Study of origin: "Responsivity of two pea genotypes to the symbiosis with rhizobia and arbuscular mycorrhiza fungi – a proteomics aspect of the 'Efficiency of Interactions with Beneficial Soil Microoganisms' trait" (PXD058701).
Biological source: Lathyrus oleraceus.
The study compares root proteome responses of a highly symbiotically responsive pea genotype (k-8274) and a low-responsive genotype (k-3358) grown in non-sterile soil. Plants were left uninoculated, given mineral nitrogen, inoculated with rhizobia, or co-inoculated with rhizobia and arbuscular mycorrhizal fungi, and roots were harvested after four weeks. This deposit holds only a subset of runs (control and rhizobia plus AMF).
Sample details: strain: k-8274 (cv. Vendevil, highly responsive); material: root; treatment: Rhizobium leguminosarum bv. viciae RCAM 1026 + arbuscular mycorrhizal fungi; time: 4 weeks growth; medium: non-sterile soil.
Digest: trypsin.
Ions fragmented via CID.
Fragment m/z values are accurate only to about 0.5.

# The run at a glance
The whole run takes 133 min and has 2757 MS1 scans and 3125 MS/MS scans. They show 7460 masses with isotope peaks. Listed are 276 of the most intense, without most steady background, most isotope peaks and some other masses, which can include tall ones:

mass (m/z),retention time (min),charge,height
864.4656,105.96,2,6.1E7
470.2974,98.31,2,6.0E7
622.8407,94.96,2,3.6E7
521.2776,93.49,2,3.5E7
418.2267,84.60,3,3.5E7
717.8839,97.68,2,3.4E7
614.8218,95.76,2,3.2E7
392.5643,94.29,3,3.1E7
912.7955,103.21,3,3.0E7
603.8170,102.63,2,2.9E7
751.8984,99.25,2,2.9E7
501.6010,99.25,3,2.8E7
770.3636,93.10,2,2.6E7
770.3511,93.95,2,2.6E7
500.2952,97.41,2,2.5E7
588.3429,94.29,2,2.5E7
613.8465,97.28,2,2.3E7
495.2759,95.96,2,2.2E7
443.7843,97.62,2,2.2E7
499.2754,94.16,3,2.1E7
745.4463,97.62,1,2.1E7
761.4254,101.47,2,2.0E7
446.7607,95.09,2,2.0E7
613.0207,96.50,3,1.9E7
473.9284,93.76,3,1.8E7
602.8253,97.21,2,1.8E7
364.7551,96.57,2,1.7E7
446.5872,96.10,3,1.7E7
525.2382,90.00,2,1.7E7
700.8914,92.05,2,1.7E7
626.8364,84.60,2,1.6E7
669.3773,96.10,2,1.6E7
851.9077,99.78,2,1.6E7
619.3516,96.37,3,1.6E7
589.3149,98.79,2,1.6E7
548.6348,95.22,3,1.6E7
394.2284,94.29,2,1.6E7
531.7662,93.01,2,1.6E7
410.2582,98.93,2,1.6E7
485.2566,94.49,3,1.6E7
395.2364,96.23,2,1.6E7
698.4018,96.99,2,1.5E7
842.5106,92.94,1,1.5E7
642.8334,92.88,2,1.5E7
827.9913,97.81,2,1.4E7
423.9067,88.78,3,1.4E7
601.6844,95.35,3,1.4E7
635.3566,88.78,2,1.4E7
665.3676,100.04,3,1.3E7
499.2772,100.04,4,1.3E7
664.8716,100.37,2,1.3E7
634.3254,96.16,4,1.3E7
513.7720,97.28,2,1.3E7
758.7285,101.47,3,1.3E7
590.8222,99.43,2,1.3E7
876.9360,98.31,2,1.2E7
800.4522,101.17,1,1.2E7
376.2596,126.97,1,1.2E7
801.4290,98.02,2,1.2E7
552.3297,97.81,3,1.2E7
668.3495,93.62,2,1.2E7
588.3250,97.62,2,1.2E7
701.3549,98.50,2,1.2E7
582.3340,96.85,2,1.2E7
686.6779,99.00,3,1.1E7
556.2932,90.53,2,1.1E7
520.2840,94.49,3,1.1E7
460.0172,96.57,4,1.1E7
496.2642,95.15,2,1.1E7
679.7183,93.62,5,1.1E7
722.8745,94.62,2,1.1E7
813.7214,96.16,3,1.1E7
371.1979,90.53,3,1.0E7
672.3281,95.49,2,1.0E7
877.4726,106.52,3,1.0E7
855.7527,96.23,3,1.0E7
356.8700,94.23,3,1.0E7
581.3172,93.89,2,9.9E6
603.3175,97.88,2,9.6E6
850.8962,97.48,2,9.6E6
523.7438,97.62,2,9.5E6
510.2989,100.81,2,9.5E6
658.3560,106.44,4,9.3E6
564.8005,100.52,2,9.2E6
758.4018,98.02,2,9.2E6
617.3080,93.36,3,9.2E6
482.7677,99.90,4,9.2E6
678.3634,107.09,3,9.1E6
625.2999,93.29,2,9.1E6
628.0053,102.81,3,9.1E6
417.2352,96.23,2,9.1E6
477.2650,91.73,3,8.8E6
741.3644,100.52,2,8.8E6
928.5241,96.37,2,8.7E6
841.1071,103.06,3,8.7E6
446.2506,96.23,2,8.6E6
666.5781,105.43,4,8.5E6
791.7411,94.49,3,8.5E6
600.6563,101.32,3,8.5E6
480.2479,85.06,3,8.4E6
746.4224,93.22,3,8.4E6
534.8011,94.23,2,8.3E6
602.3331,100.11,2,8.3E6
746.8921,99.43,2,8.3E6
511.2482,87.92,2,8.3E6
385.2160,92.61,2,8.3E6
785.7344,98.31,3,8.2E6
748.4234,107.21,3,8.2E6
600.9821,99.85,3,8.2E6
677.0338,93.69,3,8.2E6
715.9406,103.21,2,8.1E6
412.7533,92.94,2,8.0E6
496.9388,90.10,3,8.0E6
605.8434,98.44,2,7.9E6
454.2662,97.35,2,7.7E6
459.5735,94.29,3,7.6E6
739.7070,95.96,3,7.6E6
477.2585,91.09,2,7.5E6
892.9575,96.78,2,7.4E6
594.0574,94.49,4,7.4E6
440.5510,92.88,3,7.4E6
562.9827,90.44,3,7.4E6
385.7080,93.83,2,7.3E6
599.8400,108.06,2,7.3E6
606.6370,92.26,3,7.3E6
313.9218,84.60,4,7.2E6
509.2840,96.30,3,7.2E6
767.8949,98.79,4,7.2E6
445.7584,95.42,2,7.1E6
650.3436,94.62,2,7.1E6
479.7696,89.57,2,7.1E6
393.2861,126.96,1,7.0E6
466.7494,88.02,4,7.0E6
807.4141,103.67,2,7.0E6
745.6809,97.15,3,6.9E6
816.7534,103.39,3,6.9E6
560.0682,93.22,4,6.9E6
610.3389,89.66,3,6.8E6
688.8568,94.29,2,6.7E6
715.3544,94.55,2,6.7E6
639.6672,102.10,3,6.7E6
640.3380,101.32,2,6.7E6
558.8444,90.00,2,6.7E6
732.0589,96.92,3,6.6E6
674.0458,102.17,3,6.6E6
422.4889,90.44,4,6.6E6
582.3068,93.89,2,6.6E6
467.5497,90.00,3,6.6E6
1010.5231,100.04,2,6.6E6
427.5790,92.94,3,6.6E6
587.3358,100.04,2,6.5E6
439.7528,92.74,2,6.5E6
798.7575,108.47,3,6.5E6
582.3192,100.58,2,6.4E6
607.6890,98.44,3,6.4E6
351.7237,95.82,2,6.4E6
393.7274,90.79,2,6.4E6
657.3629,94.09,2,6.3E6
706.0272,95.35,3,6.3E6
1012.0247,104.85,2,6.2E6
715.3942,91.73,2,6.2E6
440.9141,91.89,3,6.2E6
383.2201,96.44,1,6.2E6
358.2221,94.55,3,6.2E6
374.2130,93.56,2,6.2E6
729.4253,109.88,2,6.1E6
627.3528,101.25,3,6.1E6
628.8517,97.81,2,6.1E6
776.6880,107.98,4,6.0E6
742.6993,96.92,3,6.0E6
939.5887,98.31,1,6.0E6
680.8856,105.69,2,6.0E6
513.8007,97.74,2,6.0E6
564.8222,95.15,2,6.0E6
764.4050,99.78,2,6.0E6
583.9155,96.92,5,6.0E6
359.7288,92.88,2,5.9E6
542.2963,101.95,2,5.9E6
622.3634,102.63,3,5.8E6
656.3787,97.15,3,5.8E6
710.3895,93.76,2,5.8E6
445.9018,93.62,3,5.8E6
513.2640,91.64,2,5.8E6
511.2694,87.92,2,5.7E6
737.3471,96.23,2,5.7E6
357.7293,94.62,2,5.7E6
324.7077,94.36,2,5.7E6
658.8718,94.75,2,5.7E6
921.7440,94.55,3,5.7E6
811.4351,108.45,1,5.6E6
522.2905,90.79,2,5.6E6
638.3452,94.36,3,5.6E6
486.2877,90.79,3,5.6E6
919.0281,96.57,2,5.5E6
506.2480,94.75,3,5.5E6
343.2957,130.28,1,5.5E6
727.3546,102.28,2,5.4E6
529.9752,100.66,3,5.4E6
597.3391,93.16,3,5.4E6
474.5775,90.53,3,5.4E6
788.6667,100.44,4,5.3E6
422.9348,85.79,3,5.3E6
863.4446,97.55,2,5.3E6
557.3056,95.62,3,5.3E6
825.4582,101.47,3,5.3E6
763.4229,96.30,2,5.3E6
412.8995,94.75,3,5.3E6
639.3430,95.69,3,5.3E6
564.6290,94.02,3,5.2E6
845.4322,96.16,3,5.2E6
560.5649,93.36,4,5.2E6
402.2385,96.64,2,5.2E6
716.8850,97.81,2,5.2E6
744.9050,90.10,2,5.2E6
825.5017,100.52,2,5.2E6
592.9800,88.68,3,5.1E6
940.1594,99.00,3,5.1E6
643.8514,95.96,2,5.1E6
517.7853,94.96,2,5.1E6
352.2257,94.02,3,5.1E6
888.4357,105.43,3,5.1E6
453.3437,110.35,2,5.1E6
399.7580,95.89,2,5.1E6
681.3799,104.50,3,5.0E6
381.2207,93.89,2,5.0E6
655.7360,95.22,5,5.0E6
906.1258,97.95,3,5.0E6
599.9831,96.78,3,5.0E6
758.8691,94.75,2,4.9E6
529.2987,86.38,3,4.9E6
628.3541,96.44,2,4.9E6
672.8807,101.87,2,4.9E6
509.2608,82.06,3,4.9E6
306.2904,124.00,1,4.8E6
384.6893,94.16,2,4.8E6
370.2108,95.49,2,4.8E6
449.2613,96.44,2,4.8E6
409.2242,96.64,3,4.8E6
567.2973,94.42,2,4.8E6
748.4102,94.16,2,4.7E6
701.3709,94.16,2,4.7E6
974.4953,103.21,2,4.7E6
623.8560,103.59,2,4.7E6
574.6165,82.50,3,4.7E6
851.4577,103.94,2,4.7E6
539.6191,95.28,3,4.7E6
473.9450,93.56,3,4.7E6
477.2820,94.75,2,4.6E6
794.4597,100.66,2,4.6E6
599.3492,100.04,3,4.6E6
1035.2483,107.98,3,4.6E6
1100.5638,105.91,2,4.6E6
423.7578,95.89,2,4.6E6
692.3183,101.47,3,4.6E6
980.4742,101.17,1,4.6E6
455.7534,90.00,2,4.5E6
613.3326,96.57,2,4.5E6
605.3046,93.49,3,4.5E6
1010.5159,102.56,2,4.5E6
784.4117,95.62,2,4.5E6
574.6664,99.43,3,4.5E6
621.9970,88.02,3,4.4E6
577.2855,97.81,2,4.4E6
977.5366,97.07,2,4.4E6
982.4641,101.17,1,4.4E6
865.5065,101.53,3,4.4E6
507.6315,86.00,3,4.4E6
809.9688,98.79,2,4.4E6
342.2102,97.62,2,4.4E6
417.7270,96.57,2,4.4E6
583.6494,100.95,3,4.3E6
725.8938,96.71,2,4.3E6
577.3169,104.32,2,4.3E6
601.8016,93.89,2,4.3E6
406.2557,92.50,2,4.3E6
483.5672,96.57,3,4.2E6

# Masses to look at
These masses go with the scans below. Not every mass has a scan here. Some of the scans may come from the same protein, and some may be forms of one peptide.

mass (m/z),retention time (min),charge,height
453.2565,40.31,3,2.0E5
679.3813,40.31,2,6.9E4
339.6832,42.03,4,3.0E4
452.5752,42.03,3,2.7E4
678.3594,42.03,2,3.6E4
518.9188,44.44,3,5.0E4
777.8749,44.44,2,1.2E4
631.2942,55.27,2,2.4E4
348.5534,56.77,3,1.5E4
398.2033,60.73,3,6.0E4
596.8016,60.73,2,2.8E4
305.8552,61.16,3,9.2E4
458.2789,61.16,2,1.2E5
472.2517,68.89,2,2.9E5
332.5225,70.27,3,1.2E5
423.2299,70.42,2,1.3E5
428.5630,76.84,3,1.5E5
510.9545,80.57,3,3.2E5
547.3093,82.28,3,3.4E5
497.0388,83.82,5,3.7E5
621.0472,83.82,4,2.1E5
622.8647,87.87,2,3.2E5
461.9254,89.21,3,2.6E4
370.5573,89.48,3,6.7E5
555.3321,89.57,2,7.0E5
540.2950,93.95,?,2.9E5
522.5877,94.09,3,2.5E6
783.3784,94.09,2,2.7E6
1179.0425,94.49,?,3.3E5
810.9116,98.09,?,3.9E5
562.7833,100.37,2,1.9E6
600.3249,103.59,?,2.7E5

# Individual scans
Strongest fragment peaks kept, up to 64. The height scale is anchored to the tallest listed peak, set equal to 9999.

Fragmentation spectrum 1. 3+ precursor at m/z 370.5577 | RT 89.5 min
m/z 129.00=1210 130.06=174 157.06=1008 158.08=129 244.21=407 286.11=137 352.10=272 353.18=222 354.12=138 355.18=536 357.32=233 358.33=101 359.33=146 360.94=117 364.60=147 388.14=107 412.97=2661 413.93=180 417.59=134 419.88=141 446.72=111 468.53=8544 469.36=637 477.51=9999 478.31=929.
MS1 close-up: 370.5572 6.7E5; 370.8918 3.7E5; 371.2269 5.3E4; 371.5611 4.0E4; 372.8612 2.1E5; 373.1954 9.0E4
Matches:
#1 GVEPEKIIPK (prob. 0.98)
Source protein: Asparagine synthetase, nodule [glutamine-hydrolyzing] (AS1, P19251)
Fragment annotation: 129.00 is a_2 or y_1-H2O | 157.06 is b_2 | 244.21 is y_2 | 357.32 is y_3 | 412.97 is y_7++ | 468.53 is y_8-H2O++ | 477.51 is y_8++

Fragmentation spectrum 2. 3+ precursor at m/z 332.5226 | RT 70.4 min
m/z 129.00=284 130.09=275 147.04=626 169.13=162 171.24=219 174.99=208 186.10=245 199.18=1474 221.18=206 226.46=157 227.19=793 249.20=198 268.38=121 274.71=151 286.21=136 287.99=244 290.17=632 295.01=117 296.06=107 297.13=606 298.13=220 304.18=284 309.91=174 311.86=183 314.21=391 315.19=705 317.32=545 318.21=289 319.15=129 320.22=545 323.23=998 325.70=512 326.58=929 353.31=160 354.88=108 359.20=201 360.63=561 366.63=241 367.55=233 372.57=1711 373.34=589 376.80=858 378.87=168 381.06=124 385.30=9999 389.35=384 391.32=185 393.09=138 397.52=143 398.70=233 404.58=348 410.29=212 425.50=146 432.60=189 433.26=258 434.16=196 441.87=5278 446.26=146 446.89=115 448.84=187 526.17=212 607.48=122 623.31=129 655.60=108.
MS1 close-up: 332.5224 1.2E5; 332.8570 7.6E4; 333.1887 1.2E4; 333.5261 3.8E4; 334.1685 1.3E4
Matches:
#1 IINEHLEK (prob. 0.99)
Source protein: Methylenetetrahydrofolate reductase (KIW84_063214, A0A9D5A4J3)
Fragment annotation: 147.04 is y_1 | 199.18 is a_2 | 227.19 is b_2 | 304.18 is b_5++ | 323.23 is b_3-H2O | 326.58 is parent-H2O+++ | 385.30 is y_6++ | 389.35 is y_3 | 441.87 is y_7++ | 526.17 is y_4

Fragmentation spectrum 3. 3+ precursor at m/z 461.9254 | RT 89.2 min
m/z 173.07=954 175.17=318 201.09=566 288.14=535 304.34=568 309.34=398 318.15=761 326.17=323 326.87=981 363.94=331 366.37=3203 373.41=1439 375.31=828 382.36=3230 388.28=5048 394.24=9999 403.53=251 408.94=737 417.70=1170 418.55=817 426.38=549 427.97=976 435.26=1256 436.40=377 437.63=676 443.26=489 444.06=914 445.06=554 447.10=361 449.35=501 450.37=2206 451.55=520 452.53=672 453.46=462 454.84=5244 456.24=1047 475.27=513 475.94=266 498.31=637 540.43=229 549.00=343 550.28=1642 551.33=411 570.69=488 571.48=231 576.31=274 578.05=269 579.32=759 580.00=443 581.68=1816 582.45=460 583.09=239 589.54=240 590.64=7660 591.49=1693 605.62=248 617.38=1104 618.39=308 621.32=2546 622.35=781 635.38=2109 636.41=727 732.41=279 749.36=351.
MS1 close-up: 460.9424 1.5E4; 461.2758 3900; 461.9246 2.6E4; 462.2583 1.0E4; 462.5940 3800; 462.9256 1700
Matches:
#1 LIRDHQADFLR (prob. 0.90)
Source protein: Ubiquitin receptor RAD23 (KIW84_066126, A0A9D4WIP7)
Fragment annotation: 175.17 is y_1 | 288.14 is y_2 | 366.37 is b_9+++ or y_6-H2O++ | 373.41 is b_6-H2O++ | 375.31 is y_6++ | 382.36 is b_6++ | 417.70 is b_7++ | 435.26 is y_3 | 436.40 is y_3 isotope | 444.06 is y_7++ | 456.24 is parent-H2O+++ | 498.31 is b_4 | 550.28 is y_4 | 551.33 is y_4 isotope | 579.32 is y_9++ | 617.38 is b_5-H2O | 618.39 is b_5-H2O isotope | 621.32 is y_5 | 622.35 is y_5 isotope | 635.38 is b_5 | 636.41 is b_5 isotope | 749.36 is y_6

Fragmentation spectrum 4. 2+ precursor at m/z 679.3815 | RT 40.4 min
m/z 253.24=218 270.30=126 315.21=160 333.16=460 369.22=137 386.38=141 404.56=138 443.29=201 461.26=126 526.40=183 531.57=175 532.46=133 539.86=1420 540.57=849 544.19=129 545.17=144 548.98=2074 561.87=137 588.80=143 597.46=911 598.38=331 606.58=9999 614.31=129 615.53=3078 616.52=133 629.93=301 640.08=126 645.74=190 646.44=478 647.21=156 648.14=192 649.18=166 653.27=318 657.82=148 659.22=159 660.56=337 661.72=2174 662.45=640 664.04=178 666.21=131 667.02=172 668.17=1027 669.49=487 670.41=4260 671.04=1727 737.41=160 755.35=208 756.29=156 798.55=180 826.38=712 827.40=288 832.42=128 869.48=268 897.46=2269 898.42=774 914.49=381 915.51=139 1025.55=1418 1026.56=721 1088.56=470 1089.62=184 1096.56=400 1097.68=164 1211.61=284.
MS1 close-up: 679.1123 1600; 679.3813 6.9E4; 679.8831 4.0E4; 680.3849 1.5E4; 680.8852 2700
Matches:
#1 LRGQAAASAAKADK (prob. 0.99)
Source protein: 60S ribosomal protein L8-3 (KIW84_033644, A0A9D4XWB9)
Fragment annotation: 253.24 is b_2-NH3 | 333.16 is y_3 | 539.86 is b_12-H2O++ | 548.98 is b_12++ | 597.46 is b_6 | 598.38 is b_6 isotope | 606.58 is b_13++ | 668.17 is b_7 | 670.41 is parent-H2O++ | 755.35 is b_8 | 826.38 is b_9 | 827.40 is b_9 isotope | 869.48 is a_10 | 897.46 is b_10 | 898.42 is b_10 isotope | 1025.55 is b_11 | 1026.56 is b_11 isotope | 1088.56 is y_12 | 1089.62 is y_12 isotope | 1096.56 is b_12 | 1097.68 is b_12 isotope | 1211.61 is b_13

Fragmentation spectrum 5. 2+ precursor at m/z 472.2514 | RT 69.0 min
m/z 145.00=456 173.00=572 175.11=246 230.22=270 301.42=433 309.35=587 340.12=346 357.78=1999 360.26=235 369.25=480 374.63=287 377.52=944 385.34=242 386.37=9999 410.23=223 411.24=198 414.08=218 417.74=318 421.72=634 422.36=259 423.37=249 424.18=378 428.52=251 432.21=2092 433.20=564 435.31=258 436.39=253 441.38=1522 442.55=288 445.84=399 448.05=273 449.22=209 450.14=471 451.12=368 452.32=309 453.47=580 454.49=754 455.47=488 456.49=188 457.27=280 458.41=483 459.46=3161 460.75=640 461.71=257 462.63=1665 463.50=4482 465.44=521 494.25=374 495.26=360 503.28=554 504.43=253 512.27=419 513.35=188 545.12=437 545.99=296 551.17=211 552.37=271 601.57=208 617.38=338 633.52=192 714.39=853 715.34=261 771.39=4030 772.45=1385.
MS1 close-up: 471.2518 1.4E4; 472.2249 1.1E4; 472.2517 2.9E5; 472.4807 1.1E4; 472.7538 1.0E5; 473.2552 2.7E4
Matches:
#1 TAGPNAGSLR (prob. 0.99)
Source protein: Peroxidase (KIW84_033999, A0A9D5AYR9)
Fragment annotation: 145.00 is a_2 | 173.00 is b_2 | 175.11 is y_1 | 230.22 is b_3 | 357.78 is y_7++ | 386.37 is y_8++ | 424.18 is b_5-NH3 | 432.21 is y_4 | 433.20 is y_4 isotope | 441.38 is b_5 | 442.55 is b_5 isotope | 463.50 is parent-H2O++ | 494.25 is b_6-H2O | 503.28 is y_5 | 504.43 is y_5 isotope | 512.27 is b_6 | 513.35 is b_6 isotope | 551.17 is b_7-H2O | 617.38 is y_6 | 714.39 is y_7 | 715.34 is y_7 isotope | 771.39 is y_8 | 772.45 is y_8 isotope

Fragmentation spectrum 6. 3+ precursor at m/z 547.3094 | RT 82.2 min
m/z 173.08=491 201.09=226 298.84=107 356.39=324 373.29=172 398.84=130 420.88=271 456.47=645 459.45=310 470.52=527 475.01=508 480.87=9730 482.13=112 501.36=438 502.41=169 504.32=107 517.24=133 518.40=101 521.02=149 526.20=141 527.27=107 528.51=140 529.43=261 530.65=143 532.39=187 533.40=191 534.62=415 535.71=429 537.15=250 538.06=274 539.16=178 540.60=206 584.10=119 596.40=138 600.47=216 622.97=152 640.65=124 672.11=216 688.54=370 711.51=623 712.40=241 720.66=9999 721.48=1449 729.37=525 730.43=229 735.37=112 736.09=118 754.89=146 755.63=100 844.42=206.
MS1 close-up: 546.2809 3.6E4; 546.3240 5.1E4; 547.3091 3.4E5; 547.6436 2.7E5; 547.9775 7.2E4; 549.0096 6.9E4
Matches:
#1 SLPVRKDDEVQVVR (prob. 0.99)
Source protein: 60S ribosomal protein L26A (KIW84_020132, A0A9D5B266)
Fragment annotation: 173.08 is a_2 | 201.09 is b_2 | 501.36 is y_4 | 502.41 is y_4 isotope | 600.47 is y_5 | 672.11 is y_11++ | 720.66 is y_12++ | 729.37 is y_6 | 730.43 is y_6 isotope | 844.42 is y_7

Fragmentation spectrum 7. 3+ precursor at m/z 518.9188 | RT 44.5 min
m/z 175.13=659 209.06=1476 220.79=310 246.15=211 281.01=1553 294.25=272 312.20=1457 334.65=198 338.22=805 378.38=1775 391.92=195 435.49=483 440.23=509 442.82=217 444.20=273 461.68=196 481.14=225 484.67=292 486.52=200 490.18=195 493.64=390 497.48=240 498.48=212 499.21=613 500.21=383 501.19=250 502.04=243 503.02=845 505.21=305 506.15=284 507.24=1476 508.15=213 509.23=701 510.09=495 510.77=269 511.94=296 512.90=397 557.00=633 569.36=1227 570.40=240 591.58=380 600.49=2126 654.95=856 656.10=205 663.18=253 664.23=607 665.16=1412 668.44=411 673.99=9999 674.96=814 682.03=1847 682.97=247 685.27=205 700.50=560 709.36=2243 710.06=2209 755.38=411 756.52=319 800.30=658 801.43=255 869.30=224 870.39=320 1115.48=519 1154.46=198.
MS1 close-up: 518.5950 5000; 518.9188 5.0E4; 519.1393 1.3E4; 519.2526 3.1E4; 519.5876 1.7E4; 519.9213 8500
Matches:
#1 HAFSGGQDSVEKHR (prob. 0.99)
Source protein: Tryptophan--tRNA ligase, cytoplasmic (KIW84_024835, A0A9D4YHG9)
Fragment annotation: 175.13 is y_1 | 209.06 is b_2 | 294.25 is y_2-H2O | 312.20 is y_2 | 338.22 is b_3-H2O | 378.38 is y_6++ | 440.23 is y_3 | 444.20 is b_9++ | 493.64 is b_10++ | 557.00 is y_10++ | 569.36 is y_4 | 570.40 is y_4 isotope | 600.49 is y_11++ | 668.44 is y_5 | 673.99 is y_12++ | 682.03 is b_13-H2O++ | 685.27 is b_7 | 709.36 is y_13++ | 755.38 is y_6 | 800.30 is b_8 | 801.43 is b_8 isotope | 869.30 is b_9-H2O | 870.39 is y_7 | 1115.48 is b_11

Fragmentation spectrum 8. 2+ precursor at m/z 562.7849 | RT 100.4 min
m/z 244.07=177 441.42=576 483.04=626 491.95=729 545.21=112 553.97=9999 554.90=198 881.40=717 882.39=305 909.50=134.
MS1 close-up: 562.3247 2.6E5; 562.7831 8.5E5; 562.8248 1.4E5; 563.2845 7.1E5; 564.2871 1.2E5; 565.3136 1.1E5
Matches:
#1 AATPMFLMSR (prob. 0.60)
Source protein: Asparagine synthetase, nodule [glutamine-hydrolyzing] (AS1, P19251), if the peptide is right
Fragment annotation: 441.42 is y_7++ | 483.04 is y_8-H2O++ | 491.95 is y_8++ | 553.97 is parent-H2O++ | 881.40 is y_7 | 882.39 is y_7 isotope

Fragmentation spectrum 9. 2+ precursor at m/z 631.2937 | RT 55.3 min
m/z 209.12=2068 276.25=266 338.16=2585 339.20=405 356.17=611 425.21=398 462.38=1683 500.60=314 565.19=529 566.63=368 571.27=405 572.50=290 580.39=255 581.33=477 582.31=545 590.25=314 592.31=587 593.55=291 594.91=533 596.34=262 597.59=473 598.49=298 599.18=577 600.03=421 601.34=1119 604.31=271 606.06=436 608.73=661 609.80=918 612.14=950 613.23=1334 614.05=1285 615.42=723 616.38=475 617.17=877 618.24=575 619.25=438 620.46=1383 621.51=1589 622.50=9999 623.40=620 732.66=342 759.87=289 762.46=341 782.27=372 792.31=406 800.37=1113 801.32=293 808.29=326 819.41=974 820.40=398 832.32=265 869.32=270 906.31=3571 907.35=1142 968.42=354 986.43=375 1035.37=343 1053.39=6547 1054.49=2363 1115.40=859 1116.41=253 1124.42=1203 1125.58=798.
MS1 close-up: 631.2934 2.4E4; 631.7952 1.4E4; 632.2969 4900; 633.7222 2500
Against scan 7, this peptide measures about 293.16 Da lighter. Shared peaks include that scan's b_2, b_8 and b_11. Shifted by that mass: that scan's y_4 to 276.25 (y_2 here), y_6 to 462.38 (y_4 here).
Matches:
#1 HAFSGGQDSVEK (prob. 0.99)
Source protein: Tryptophan--tRNA ligase, cytoplasmic (KIW84_024835, A0A9D4YHG9)
Fragment annotation: 209.12 is b_2 | 276.25 is y_2 | 338.16 is b_3-H2O | 356.17 is b_3 | 425.21 is b_4-H2O | 462.38 is y_4 | 622.50 is parent-H2O++ | 762.46 is y_7 | 782.27 is b_8-H2O | 800.37 is b_8 | 819.41 is y_8 | 820.40 is y_8 isotope | 869.32 is b_9-H2O | 906.31 is y_9 | 907.35 is y_9 isotope | 968.42 is b_10-H2O | 986.43 is b_10 | 1053.39 is y_10 | 1054.49 is y_10 isotope | 1115.40 is b_11 | 1116.41 is b_11 isotope | 1124.42 is y_11 | 1125.58 is y_11 isotope

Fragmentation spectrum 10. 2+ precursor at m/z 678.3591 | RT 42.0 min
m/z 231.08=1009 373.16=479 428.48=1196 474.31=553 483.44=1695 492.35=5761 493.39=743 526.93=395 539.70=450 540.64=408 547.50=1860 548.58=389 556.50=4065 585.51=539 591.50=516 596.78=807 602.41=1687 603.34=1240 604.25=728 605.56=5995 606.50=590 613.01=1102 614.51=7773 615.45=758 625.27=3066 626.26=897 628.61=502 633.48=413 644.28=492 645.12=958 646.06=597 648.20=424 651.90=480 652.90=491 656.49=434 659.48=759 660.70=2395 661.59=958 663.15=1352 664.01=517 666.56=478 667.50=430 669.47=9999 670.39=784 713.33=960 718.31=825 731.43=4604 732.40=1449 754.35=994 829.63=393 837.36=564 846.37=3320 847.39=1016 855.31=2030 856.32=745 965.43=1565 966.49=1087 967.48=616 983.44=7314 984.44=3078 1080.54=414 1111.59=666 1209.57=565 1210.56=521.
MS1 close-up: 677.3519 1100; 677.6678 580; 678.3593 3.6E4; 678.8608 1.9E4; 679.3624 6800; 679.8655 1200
Matches:
#1 MIKHDEGRIEK (prob. 0.99)
Source protein: Asparagine synthetase, nodule [glutamine-hydrolyzing] (AS1, P19251)
Fragment annotation: 373.16 is b_3 | 483.44 is y_8-H2O++ | 492.35 is y_8++ | 547.50 is y_9-H2O++ | 556.50 is y_9++ | 602.41 is y_5 | 605.56 is b_10++ | 613.01 is y_10++ | 625.27 is b_5 | 626.26 is b_5 isotope | 669.47 is parent-H2O++ | 713.33 is y_6-H2O | 731.43 is y_6 | 732.40 is y_6 isotope | 754.35 is b_6 | 846.37 is y_7 | 847.39 is y_7 isotope | 965.43 is y_8-H2O | 967.48 is b_8 | 983.44 is y_8 | 984.44 is y_8 isotope | 1080.54 is b_9 | 1111.59 is y_9 | 1209.57 is b_10 | 1210.56 is b_10 isotope

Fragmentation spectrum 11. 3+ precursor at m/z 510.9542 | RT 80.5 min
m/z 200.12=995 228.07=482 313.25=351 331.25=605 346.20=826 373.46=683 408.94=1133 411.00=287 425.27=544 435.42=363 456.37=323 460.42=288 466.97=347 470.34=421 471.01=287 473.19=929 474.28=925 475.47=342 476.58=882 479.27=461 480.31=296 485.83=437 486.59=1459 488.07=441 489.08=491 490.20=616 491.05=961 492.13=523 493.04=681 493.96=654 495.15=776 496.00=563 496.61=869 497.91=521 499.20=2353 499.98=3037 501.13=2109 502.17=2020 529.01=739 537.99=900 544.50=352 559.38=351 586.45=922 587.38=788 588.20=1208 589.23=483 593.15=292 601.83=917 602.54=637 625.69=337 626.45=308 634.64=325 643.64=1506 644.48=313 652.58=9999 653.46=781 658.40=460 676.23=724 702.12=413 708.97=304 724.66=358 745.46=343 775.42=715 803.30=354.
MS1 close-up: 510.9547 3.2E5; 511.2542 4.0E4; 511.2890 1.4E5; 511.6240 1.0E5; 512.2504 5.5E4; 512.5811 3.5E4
Matches:
#1 NITKEEASAIKAAGK (prob. 0.99)
Source protein: 60S ribosomal protein L4 (KIW84_061902, A0A9D4W4E5)
Fragment annotation: 200.12 is a_2 | 228.07 is b_2 | 346.20 is y_4 | 408.94 is y_9++ | 537.99 is y_11++ | 586.45 is b_5 | 601.83 is y_12++ | 652.58 is y_13++ | 658.40 is y_7 | 745.46 is y_8

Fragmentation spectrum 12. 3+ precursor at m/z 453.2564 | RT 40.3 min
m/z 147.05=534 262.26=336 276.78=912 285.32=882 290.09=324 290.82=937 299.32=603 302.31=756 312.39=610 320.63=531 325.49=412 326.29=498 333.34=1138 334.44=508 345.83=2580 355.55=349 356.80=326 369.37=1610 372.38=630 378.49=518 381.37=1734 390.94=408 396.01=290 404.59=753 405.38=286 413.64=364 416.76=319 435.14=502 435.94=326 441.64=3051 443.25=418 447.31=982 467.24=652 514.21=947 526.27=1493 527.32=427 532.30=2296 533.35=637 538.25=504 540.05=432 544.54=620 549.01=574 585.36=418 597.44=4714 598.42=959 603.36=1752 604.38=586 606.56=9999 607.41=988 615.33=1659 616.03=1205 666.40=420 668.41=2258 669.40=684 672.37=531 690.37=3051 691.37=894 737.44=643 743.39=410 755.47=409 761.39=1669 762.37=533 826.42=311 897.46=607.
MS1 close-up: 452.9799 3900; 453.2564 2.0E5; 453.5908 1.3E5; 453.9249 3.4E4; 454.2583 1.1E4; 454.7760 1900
The same neutral mass as scan 4, at another charge and at about the same time. Recurring here: that scan's b_6, b_7, b_8, b_9, b_10, b_12++, b_13++ and y_3.
Matches:
#1 LRGQAAASAAKADK (prob. 0.99)
Source protein: 60S ribosomal protein L8-3 (KIW84_033644, A0A9D4XWB9)
Fragment annotation: 147.05 is y_1 | 262.26 is y_2 | 333.34 is y_3 | 345.83 is y_7++ | 369.37 is b_8-H2O++ | 381.37 is y_8++ | 416.76 is y_9++ | 447.31 is parent-H2O+++ | 514.21 is y_5-H2O | 526.27 is b_5 | 527.32 is b_5 isotope | 532.30 is y_5 | 533.35 is y_5 isotope | 549.01 is b_12++ | 585.36 is y_6-H2O | 597.44 is b_6 | 598.42 is b_6 isotope | 603.36 is y_6 | 604.38 is y_6 isotope | 606.56 is b_13++ | 668.41 is b_7 | 669.40 is b_7 isotope | 672.37 is y_7-H2O | 690.37 is y_7 | 691.37 is y_7 isotope | 737.44 is b_8-H2O | 743.39 is y_8-H2O | 755.47 is b_8 | 761.39 is y_8 | 762.37 is y_8 isotope | 826.42 is b_9 | 897.46 is b_10

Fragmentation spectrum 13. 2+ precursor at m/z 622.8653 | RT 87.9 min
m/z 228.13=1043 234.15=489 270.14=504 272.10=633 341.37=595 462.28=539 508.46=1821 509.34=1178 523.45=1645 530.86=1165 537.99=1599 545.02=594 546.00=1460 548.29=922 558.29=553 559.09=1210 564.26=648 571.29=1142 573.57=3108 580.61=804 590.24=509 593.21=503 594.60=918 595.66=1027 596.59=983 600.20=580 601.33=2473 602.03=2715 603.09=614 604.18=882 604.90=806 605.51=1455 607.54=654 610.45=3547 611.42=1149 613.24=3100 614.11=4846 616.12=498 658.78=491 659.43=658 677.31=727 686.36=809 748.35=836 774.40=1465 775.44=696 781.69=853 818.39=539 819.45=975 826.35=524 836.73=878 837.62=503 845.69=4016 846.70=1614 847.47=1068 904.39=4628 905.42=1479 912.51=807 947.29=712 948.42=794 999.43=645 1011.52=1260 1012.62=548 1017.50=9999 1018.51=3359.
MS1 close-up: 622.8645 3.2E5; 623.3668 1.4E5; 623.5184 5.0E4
Matches:
#1 VKLGSQGLEVSK (prob. 0.98)
Source protein: Palmitoyltransferase akr1 (KIW84_030339, A0A9D4XPC9)
Fragment annotation: 228.13 is b_2 | 234.15 is y_2 | 462.28 is y_4 | 558.29 is y_5-NH3 | 573.57 is y_11++ | 613.24 is b_6 | 614.11 is parent-H2O++ | 904.39 is y_9 | 905.42 is y_9 isotope | 912.51 is b_9 | 999.43 is y_10-H2O | 1011.52 is b_10 | 1012.62 is b_10 isotope | 1017.50 is y_10 | 1018.51 is y_10 isotope

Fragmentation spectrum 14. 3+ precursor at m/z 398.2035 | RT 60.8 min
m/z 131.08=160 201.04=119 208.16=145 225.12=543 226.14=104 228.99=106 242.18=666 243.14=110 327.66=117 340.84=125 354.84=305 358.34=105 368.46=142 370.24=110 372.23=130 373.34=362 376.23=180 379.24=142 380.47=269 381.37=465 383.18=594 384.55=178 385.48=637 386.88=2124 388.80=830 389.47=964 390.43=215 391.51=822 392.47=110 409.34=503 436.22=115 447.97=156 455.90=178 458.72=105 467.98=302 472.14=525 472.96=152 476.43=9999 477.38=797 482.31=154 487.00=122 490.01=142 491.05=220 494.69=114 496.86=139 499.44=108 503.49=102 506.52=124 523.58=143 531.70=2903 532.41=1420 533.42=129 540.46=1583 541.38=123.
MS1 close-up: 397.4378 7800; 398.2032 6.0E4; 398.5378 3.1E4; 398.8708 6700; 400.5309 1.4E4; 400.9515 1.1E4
Matches:
#1 LQGENFDKNK (prob. 0.99)
Source protein: Palmitoyltransferase akr1 (KIW84_030339, A0A9D4XPC9)
Fragment annotation: 225.12 is b_2-NH3 | 242.18 is b_2 | 383.18 is y_6++ | 389.47 is y_3 | 390.43 is y_3 isotope | 476.43 is y_8++ | 531.70 is y_9-H2O++ or y_9-NH3++ | 540.46 is y_9++

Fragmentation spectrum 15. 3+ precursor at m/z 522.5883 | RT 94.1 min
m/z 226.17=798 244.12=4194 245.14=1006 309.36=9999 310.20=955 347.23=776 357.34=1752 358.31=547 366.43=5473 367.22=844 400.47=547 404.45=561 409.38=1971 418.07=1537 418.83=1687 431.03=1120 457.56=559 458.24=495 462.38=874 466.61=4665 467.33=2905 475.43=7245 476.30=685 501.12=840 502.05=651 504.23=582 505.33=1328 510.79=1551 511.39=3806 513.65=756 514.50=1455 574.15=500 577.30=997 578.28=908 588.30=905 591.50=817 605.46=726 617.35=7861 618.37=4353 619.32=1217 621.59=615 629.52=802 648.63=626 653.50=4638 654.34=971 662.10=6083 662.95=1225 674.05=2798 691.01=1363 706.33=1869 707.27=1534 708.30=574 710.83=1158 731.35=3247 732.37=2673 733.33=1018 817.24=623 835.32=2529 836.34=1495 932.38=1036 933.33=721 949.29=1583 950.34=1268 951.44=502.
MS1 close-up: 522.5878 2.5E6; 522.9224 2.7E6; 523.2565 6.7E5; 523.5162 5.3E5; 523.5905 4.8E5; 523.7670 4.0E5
Matches:
#1 KAFDDEENPYLPK (prob. 0.99)
Source protein: Asparagine synthetase, nodule [glutamine-hydrolyzing] (AS1, P19251) (or a close relative)
Fragment annotation: 226.17 is y_2-H2O | 244.12 is y_2 | 309.36 is y_5++ | 347.23 is b_3 | 357.34 is y_3 or y_6-H2O++ | 366.43 is y_6++ | 409.38 is b_7-H2O++ | 418.07 is b_7++ | 431.03 is y_7++ | 475.43 is b_8++ | 577.30 is b_5 | 605.46 is b_10++ | 617.35 is y_5 | 662.10 is b_11++ | 706.33 is b_6 | 731.35 is y_6 | 817.24 is b_7-H2O | 835.32 is b_7 | 836.34 is b_7 isotope | 949.29 is b_8

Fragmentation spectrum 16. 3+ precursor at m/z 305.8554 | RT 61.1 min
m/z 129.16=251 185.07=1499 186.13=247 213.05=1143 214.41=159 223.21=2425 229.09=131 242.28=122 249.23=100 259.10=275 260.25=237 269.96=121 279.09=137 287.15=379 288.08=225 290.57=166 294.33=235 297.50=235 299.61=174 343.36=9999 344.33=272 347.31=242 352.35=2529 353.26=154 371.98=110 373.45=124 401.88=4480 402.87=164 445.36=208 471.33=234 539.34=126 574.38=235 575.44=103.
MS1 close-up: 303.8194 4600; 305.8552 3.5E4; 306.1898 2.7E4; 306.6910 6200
Matches:
#1 LVEEGKIK (prob. 0.98)
Source protein: Palmitoyltransferase akr1 (KIW84_030339, A0A9D4XPC9)
Fragment annotation: 129.16 is y_1-H2O | 185.07 is a_2 | 213.05 is b_2 | 223.21 is y_4++ | 343.36 is y_6-H2O++ | 352.35 is y_6++ | 401.88 is y_7++ | 445.36 is y_4 | 471.33 is b_4 | 574.38 is y_5 | 575.44 is y_5 isotope

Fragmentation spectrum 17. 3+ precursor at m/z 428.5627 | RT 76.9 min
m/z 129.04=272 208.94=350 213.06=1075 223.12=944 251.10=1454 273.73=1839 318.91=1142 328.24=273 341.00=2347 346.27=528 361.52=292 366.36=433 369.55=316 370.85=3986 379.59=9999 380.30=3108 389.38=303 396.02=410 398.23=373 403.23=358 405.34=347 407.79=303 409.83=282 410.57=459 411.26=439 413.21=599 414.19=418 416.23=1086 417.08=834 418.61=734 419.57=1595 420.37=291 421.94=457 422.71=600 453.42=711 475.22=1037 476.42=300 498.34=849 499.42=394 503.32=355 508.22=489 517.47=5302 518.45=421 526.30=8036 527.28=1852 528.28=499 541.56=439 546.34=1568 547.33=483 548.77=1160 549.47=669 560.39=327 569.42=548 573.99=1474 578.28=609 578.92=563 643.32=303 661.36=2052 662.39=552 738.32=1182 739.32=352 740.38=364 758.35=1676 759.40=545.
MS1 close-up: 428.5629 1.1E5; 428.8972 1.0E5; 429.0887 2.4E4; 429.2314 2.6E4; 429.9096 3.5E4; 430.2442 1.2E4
Matches:
#1 HIGAFPDAEKAK (prob. 0.99)
Source protein: 60S ribosomal protein L4 (KIW84_061902, A0A9D4W4E5)
Fragment annotation: 223.12 is a_2 | 251.10 is b_2 | 273.73 is y_5++ | 328.24 is y_3-H2O | 346.27 is y_3 | 370.85 is y_7-H2O++ | 379.59 is y_7++ | 453.42 is y_8++ | 475.22 is y_4 | 517.47 is y_10++ | 526.30 is b_5 | 527.28 is b_5 isotope | 546.34 is y_5 | 547.33 is y_5 isotope | 569.42 is b_11++ | 573.99 is y_11++ | 661.36 is y_6 | 662.39 is y_6 isotope | 738.32 is b_7 | 739.32 is b_7 isotope | 758.35 is y_7 | 759.40 is y_7 isotope

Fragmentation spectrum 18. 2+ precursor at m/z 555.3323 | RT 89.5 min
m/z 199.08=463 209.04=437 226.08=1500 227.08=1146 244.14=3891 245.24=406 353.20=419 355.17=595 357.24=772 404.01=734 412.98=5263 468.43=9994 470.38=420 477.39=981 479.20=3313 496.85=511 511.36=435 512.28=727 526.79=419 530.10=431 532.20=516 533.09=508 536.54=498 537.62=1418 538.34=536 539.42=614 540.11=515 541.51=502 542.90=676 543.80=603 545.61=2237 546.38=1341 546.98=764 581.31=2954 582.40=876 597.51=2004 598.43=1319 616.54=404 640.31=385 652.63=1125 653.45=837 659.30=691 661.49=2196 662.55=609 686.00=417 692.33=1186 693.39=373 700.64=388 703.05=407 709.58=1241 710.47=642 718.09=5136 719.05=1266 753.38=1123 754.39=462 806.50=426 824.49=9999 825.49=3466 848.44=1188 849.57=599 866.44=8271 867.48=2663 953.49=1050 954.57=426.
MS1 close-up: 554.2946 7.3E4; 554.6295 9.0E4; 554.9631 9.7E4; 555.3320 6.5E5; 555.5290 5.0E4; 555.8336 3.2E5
Same neutral mass as scan 1, at another charge and at about the same time. The peaks in common include that scan's y_2, y_3, y_7++ and y_8++.
Matches:
#1 GVEPEKIIPK (prob. 0.99)
Source protein: Asparagine synthetase, nodule [glutamine-hydrolyzing] (AS1, P19251)
Fragment annotation: 226.08 is y_2-H2O | 244.14 is y_2 | 355.17 is a_4 | 357.24 is y_3 | 412.98 is y_7++ | 468.43 is y_8-H2O++ | 470.38 is y_4 | 477.39 is y_8++ | 512.28 is b_5 | 526.79 is y_9++ | 581.31 is y_5-NH3 | 582.40 is y_5-NH3 isotope | 598.43 is y_5 | 640.31 is b_6 | 753.38 is b_7 | 754.39 is b_7 isotope | 806.50 is y_7-H2O | 824.49 is y_7 | 825.49 is y_7 isotope | 848.44 is b_8-H2O | 866.44 is b_8 | 867.48 is b_8 isotope | 953.49 is y_8 | 954.57 is y_8 isotope

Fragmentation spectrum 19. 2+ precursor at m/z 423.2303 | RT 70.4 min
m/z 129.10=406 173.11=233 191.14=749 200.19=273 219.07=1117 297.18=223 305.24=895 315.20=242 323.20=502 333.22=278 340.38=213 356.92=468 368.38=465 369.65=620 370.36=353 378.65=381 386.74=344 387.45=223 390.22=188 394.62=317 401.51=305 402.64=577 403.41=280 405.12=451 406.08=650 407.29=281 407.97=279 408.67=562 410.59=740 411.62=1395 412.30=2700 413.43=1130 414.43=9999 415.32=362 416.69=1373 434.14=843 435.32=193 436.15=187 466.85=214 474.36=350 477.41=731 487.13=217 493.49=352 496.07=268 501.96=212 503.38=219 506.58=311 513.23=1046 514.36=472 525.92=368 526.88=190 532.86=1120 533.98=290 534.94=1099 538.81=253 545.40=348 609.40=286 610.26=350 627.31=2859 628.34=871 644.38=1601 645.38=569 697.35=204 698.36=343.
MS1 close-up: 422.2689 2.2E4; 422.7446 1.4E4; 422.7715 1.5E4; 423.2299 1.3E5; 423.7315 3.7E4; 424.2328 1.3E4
Matches:
#1 FANTPPKA (prob. 0.99)
Source protein: Palmitoyltransferase akr1 (KIW84_030339, A0A9D4XPC9)
Fragment annotation: 191.14 is a_2 | 219.07 is b_2 | 297.18 is y_3-H2O | 305.24 is a_3 or y_6-H2O++ | 333.22 is b_3 | 412.30 is y_4 | 414.43 is parent-H2O++ | 434.14 is b_4 | 435.32 is b_4 isotope | 513.23 is y_5 | 514.36 is y_5 isotope | 627.31 is y_6 | 698.36 is y_7

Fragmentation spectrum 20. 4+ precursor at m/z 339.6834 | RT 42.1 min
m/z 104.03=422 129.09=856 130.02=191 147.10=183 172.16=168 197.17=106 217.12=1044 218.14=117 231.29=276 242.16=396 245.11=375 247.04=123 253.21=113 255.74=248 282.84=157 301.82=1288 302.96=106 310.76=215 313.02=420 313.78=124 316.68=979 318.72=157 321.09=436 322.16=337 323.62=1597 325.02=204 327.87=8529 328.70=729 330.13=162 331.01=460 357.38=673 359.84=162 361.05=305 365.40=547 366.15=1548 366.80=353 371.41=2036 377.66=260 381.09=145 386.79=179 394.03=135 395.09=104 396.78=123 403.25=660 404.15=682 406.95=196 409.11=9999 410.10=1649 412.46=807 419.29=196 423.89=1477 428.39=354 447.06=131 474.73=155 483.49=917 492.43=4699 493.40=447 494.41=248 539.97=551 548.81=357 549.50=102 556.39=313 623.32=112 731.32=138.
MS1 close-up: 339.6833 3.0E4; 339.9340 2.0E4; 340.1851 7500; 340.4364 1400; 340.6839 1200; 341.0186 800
Matches:
#1 MIKHDEGRIEK (prob. 0.99)
Source protein: Asparagine synthetase, nodule [glutamine-hydrolyzing] (AS1, P19251)
Fragment annotation: 129.09 is y_1-H2O | 217.12 is a_2 | 245.11 is b_2 | 255.74 is b_4++ | 301.82 is y_5++ | 366.15 is y_6++ | 371.41 is y_9+++ or y_3-H2O | 377.66 is b_6++ | 409.11 is y_10+++ | 423.89 is y_7++ | 492.43 is y_8++ | 556.39 is y_9++

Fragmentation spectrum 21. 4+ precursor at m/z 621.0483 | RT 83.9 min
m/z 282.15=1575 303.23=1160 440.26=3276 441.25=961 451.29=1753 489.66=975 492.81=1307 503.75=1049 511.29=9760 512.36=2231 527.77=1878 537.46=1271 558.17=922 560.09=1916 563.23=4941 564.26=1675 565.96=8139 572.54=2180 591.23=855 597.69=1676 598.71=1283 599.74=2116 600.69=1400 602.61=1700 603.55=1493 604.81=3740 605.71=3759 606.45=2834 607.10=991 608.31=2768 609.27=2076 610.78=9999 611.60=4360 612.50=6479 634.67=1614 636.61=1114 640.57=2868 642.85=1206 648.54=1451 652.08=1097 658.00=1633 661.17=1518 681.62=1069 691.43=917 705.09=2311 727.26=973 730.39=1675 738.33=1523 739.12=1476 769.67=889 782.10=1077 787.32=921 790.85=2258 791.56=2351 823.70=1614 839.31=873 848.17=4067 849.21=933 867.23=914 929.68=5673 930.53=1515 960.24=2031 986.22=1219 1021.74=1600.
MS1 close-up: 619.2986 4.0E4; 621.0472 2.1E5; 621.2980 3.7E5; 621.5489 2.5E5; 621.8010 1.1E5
Matches:
#1 HRGPDWSGLHQHGDNYLAHQR (prob. 0.99)
Source protein: Asparagine synthetase, nodule [glutamine-hydrolyzing] (AS1, P19251)
Fragment annotation: 282.15 is b_5++ | 303.23 is y_2 | 440.26 is y_3 | 441.25 is y_3 isotope | 503.75 is b_9++ | 511.29 is y_4 | 512.36 is y_4 isotope | 537.46 is y_9++ | 563.23 is b_5 | 564.26 is b_5 isotope | 565.96 is b_15+++ | 605.71 is y_10++ | 636.61 is b_11++ | 705.09 is b_12++ | 738.33 is y_12++ | 787.32 is y_6 | 790.85 is b_14++ | 823.70 is y_14++ | 848.17 is b_15++ | 867.23 is y_15++ | 929.68 is b_16++ | 960.24 is y_16++ | 986.22 is b_17++ | 1021.74 is b_18++

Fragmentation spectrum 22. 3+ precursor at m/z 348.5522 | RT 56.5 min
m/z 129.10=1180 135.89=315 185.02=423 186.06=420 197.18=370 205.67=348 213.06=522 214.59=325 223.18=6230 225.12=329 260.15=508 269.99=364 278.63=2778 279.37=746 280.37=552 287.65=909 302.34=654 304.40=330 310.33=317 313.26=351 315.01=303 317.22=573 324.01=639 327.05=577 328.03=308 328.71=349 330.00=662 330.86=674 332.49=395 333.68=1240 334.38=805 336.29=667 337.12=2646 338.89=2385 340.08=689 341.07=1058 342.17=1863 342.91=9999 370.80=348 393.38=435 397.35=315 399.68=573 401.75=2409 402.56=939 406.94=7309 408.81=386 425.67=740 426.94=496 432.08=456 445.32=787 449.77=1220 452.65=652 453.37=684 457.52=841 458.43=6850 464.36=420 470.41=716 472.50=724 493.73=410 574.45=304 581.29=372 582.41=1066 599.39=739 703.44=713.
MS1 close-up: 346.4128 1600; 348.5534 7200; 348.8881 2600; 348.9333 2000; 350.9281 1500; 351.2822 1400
Against scan 16, the neutral mass is about 128.09 Da heavier. Shared peaks include that scan's y_4, y_4++, y_5 and y_7++. Moved by the same mass: that scan's b_4 to 599.39 (b_5 here).
Matches:
#1 KLVEEGKIK (prob. 0.99)
Source protein: Palmitoyltransferase akr1 (KIW84_030339, A0A9D4XPC9)
Fragment annotation: 129.10 is y_1-H2O | 223.18 is y_4++ | 260.15 is y_2 | 287.65 is y_5++ | 313.26 is a_3 | 328.71 is b_6++ | 342.91 is parent-H2O+++ | 401.75 is y_7++ | 445.32 is y_4 | 458.43 is y_8++ | 470.41 is b_4 | 574.45 is y_5 | 599.39 is b_5 | 703.44 is y_6

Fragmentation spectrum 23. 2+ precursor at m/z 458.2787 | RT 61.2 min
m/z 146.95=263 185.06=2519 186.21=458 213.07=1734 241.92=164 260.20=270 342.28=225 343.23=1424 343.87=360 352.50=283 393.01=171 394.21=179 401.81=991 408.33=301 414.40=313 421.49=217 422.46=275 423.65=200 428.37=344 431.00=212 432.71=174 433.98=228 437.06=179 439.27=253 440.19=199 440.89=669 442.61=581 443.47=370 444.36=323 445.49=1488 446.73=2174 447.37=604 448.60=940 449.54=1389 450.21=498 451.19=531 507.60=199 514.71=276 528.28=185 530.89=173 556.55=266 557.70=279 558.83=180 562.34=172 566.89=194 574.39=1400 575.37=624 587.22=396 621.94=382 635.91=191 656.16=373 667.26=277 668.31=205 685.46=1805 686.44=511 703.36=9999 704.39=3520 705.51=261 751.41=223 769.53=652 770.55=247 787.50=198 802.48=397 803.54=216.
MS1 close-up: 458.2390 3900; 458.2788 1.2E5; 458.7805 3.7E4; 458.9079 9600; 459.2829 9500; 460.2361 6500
Same neutral mass as scan 16, in a different charge state and at about the same time. Recurring here: that scan's b_2, y_4, y_5 and y_7++.
Matches:
#1 LVEEGKIK (prob. 0.99)
Source protein: Palmitoyltransferase akr1 (KIW84_030339, A0A9D4XPC9)
Fragment annotation: 185.06 is a_2 | 213.07 is b_2 | 260.20 is y_2 | 342.28 is b_3 | 343.23 is y_6-H2O++ | 401.81 is y_7++ | 428.37 is y_4-NH3 | 445.49 is y_4 | 449.54 is parent-H2O++ | 574.39 is y_5 | 575.37 is y_5 isotope | 685.46 is y_6-H2O | 703.36 is y_6 | 704.39 is y_6 isotope | 751.41 is b_7-H2O | 769.53 is b_7 | 770.55 is b_7 isotope | 802.48 is y_7 | 803.54 is y_7 isotope

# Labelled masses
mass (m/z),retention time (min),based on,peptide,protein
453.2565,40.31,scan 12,LRGQAAASAAKADK,60S ribosomal protein L8-3 (A0A9D4XWB9)
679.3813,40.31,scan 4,LRGQAAASAAKADK,60S ribosomal protein L8-3 (A0A9D4XWB9)
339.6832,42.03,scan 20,MIKHDEGRIEK,AS1
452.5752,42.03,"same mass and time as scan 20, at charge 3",MIKHDEGRIEK,AS1
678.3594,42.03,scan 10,MIKHDEGRIEK,AS1
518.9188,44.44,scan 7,HAFSGGQDSVEKHR,"Tryptophan--tRNA ligase, cytoplasmic (A0A9D4YHG9)"
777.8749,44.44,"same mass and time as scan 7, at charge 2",HAFSGGQDSVEKHR,"Tryptophan--tRNA ligase, cytoplasmic (A0A9D4YHG9)"
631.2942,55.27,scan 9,HAFSGGQDSVEK,"Tryptophan--tRNA ligase, cytoplasmic (A0A9D4YHG9)"
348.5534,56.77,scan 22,KLVEEGKIK,Palmitoyltransferase akr1 (A0A9D4XPC9)
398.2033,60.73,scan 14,LQGENFDKNK,Palmitoyltransferase akr1 (A0A9D4XPC9)
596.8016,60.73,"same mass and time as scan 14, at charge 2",LQGENFDKNK,Palmitoyltransferase akr1 (A0A9D4XPC9)
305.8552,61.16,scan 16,LVEEGKIK,Palmitoyltransferase akr1 (A0A9D4XPC9)
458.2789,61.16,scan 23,LVEEGKIK,Palmitoyltransferase akr1 (A0A9D4XPC9)
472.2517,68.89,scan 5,TAGPNAGSLR,Peroxidase (A0A9D5AYR9)
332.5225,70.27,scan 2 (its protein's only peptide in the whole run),IINEHLEK,Methylenetetrahydrofolate reductase (A0A9D5A4J3) (rests on one peptide)
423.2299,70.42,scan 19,FANTPPKA,Palmitoyltransferase akr1 (A0A9D4XPC9)
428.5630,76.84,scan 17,HIGAFPDAEKAK,60S ribosomal protein L4 (A0A9D4W4E5)
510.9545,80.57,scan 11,NITKEEASAIKAAGK,60S ribosomal protein L4 (A0A9D4W4E5)
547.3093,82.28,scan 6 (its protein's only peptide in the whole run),SLPVRKDDEVQVVR,60S ribosomal protein L26A (A0A9D5B266) (rests on one peptide)
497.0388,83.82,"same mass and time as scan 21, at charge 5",HRGPDWSGLHQHGDNYLAHQR,AS1
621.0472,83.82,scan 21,HRGPDWSGLHQHGDNYLAHQR,AS1
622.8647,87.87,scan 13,VKLGSQGLEVSK,Palmitoyltransferase akr1 (A0A9D4XPC9)
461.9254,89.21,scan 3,LIRDHQADFLR,Ubiquitin receptor RAD23 (A0A9D4WIP7)
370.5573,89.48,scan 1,GVEPEKIIPK,AS1
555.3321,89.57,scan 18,GVEPEKIIPK,AS1
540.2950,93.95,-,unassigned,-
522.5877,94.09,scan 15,KAFDDEENPYLPK,AS1 (or a close relative)
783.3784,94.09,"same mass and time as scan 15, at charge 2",KAFDDEENPYLPK,AS1 (or a close relative)
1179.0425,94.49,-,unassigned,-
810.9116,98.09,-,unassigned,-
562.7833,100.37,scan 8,AATPMFLMSR (uncertain),"AS1, if the peptide is right"
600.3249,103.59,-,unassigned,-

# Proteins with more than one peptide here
- Scans 1, 10, 15, 18, 20 and 21: 4 peptides of Asparagine synthetase, nodule [glutamine-hydrolyzing] (AS1, P19251). These scans cover residues 30-50, 417-427, 432-444 and 565-574 of its 586 residues. 1 of the peptides could also come from a close relative. Scan 8 may belong here too.
- Scans 7 and 9: 2 peptides of Tryptophan--tRNA ligase, cytoplasmic (KIW84_024835, A0A9D4YHG9). These scans cover residues 305-318 of its 401 residues.
- Scans 11 and 17: 2 peptides of 60S ribosomal protein L4 (KIW84_061902, A0A9D4W4E5). These scans cover residues 177-188 and 365-379 of its 405 residues.
- Scans 13, 14, 16, 19, 22 and 23: 5 peptides of Palmitoyltransferase akr1 (KIW84_030339, A0A9D4XPC9). These scans cover residues 32-43, 170-178, 260-269 and 357-364 of its 364 residues.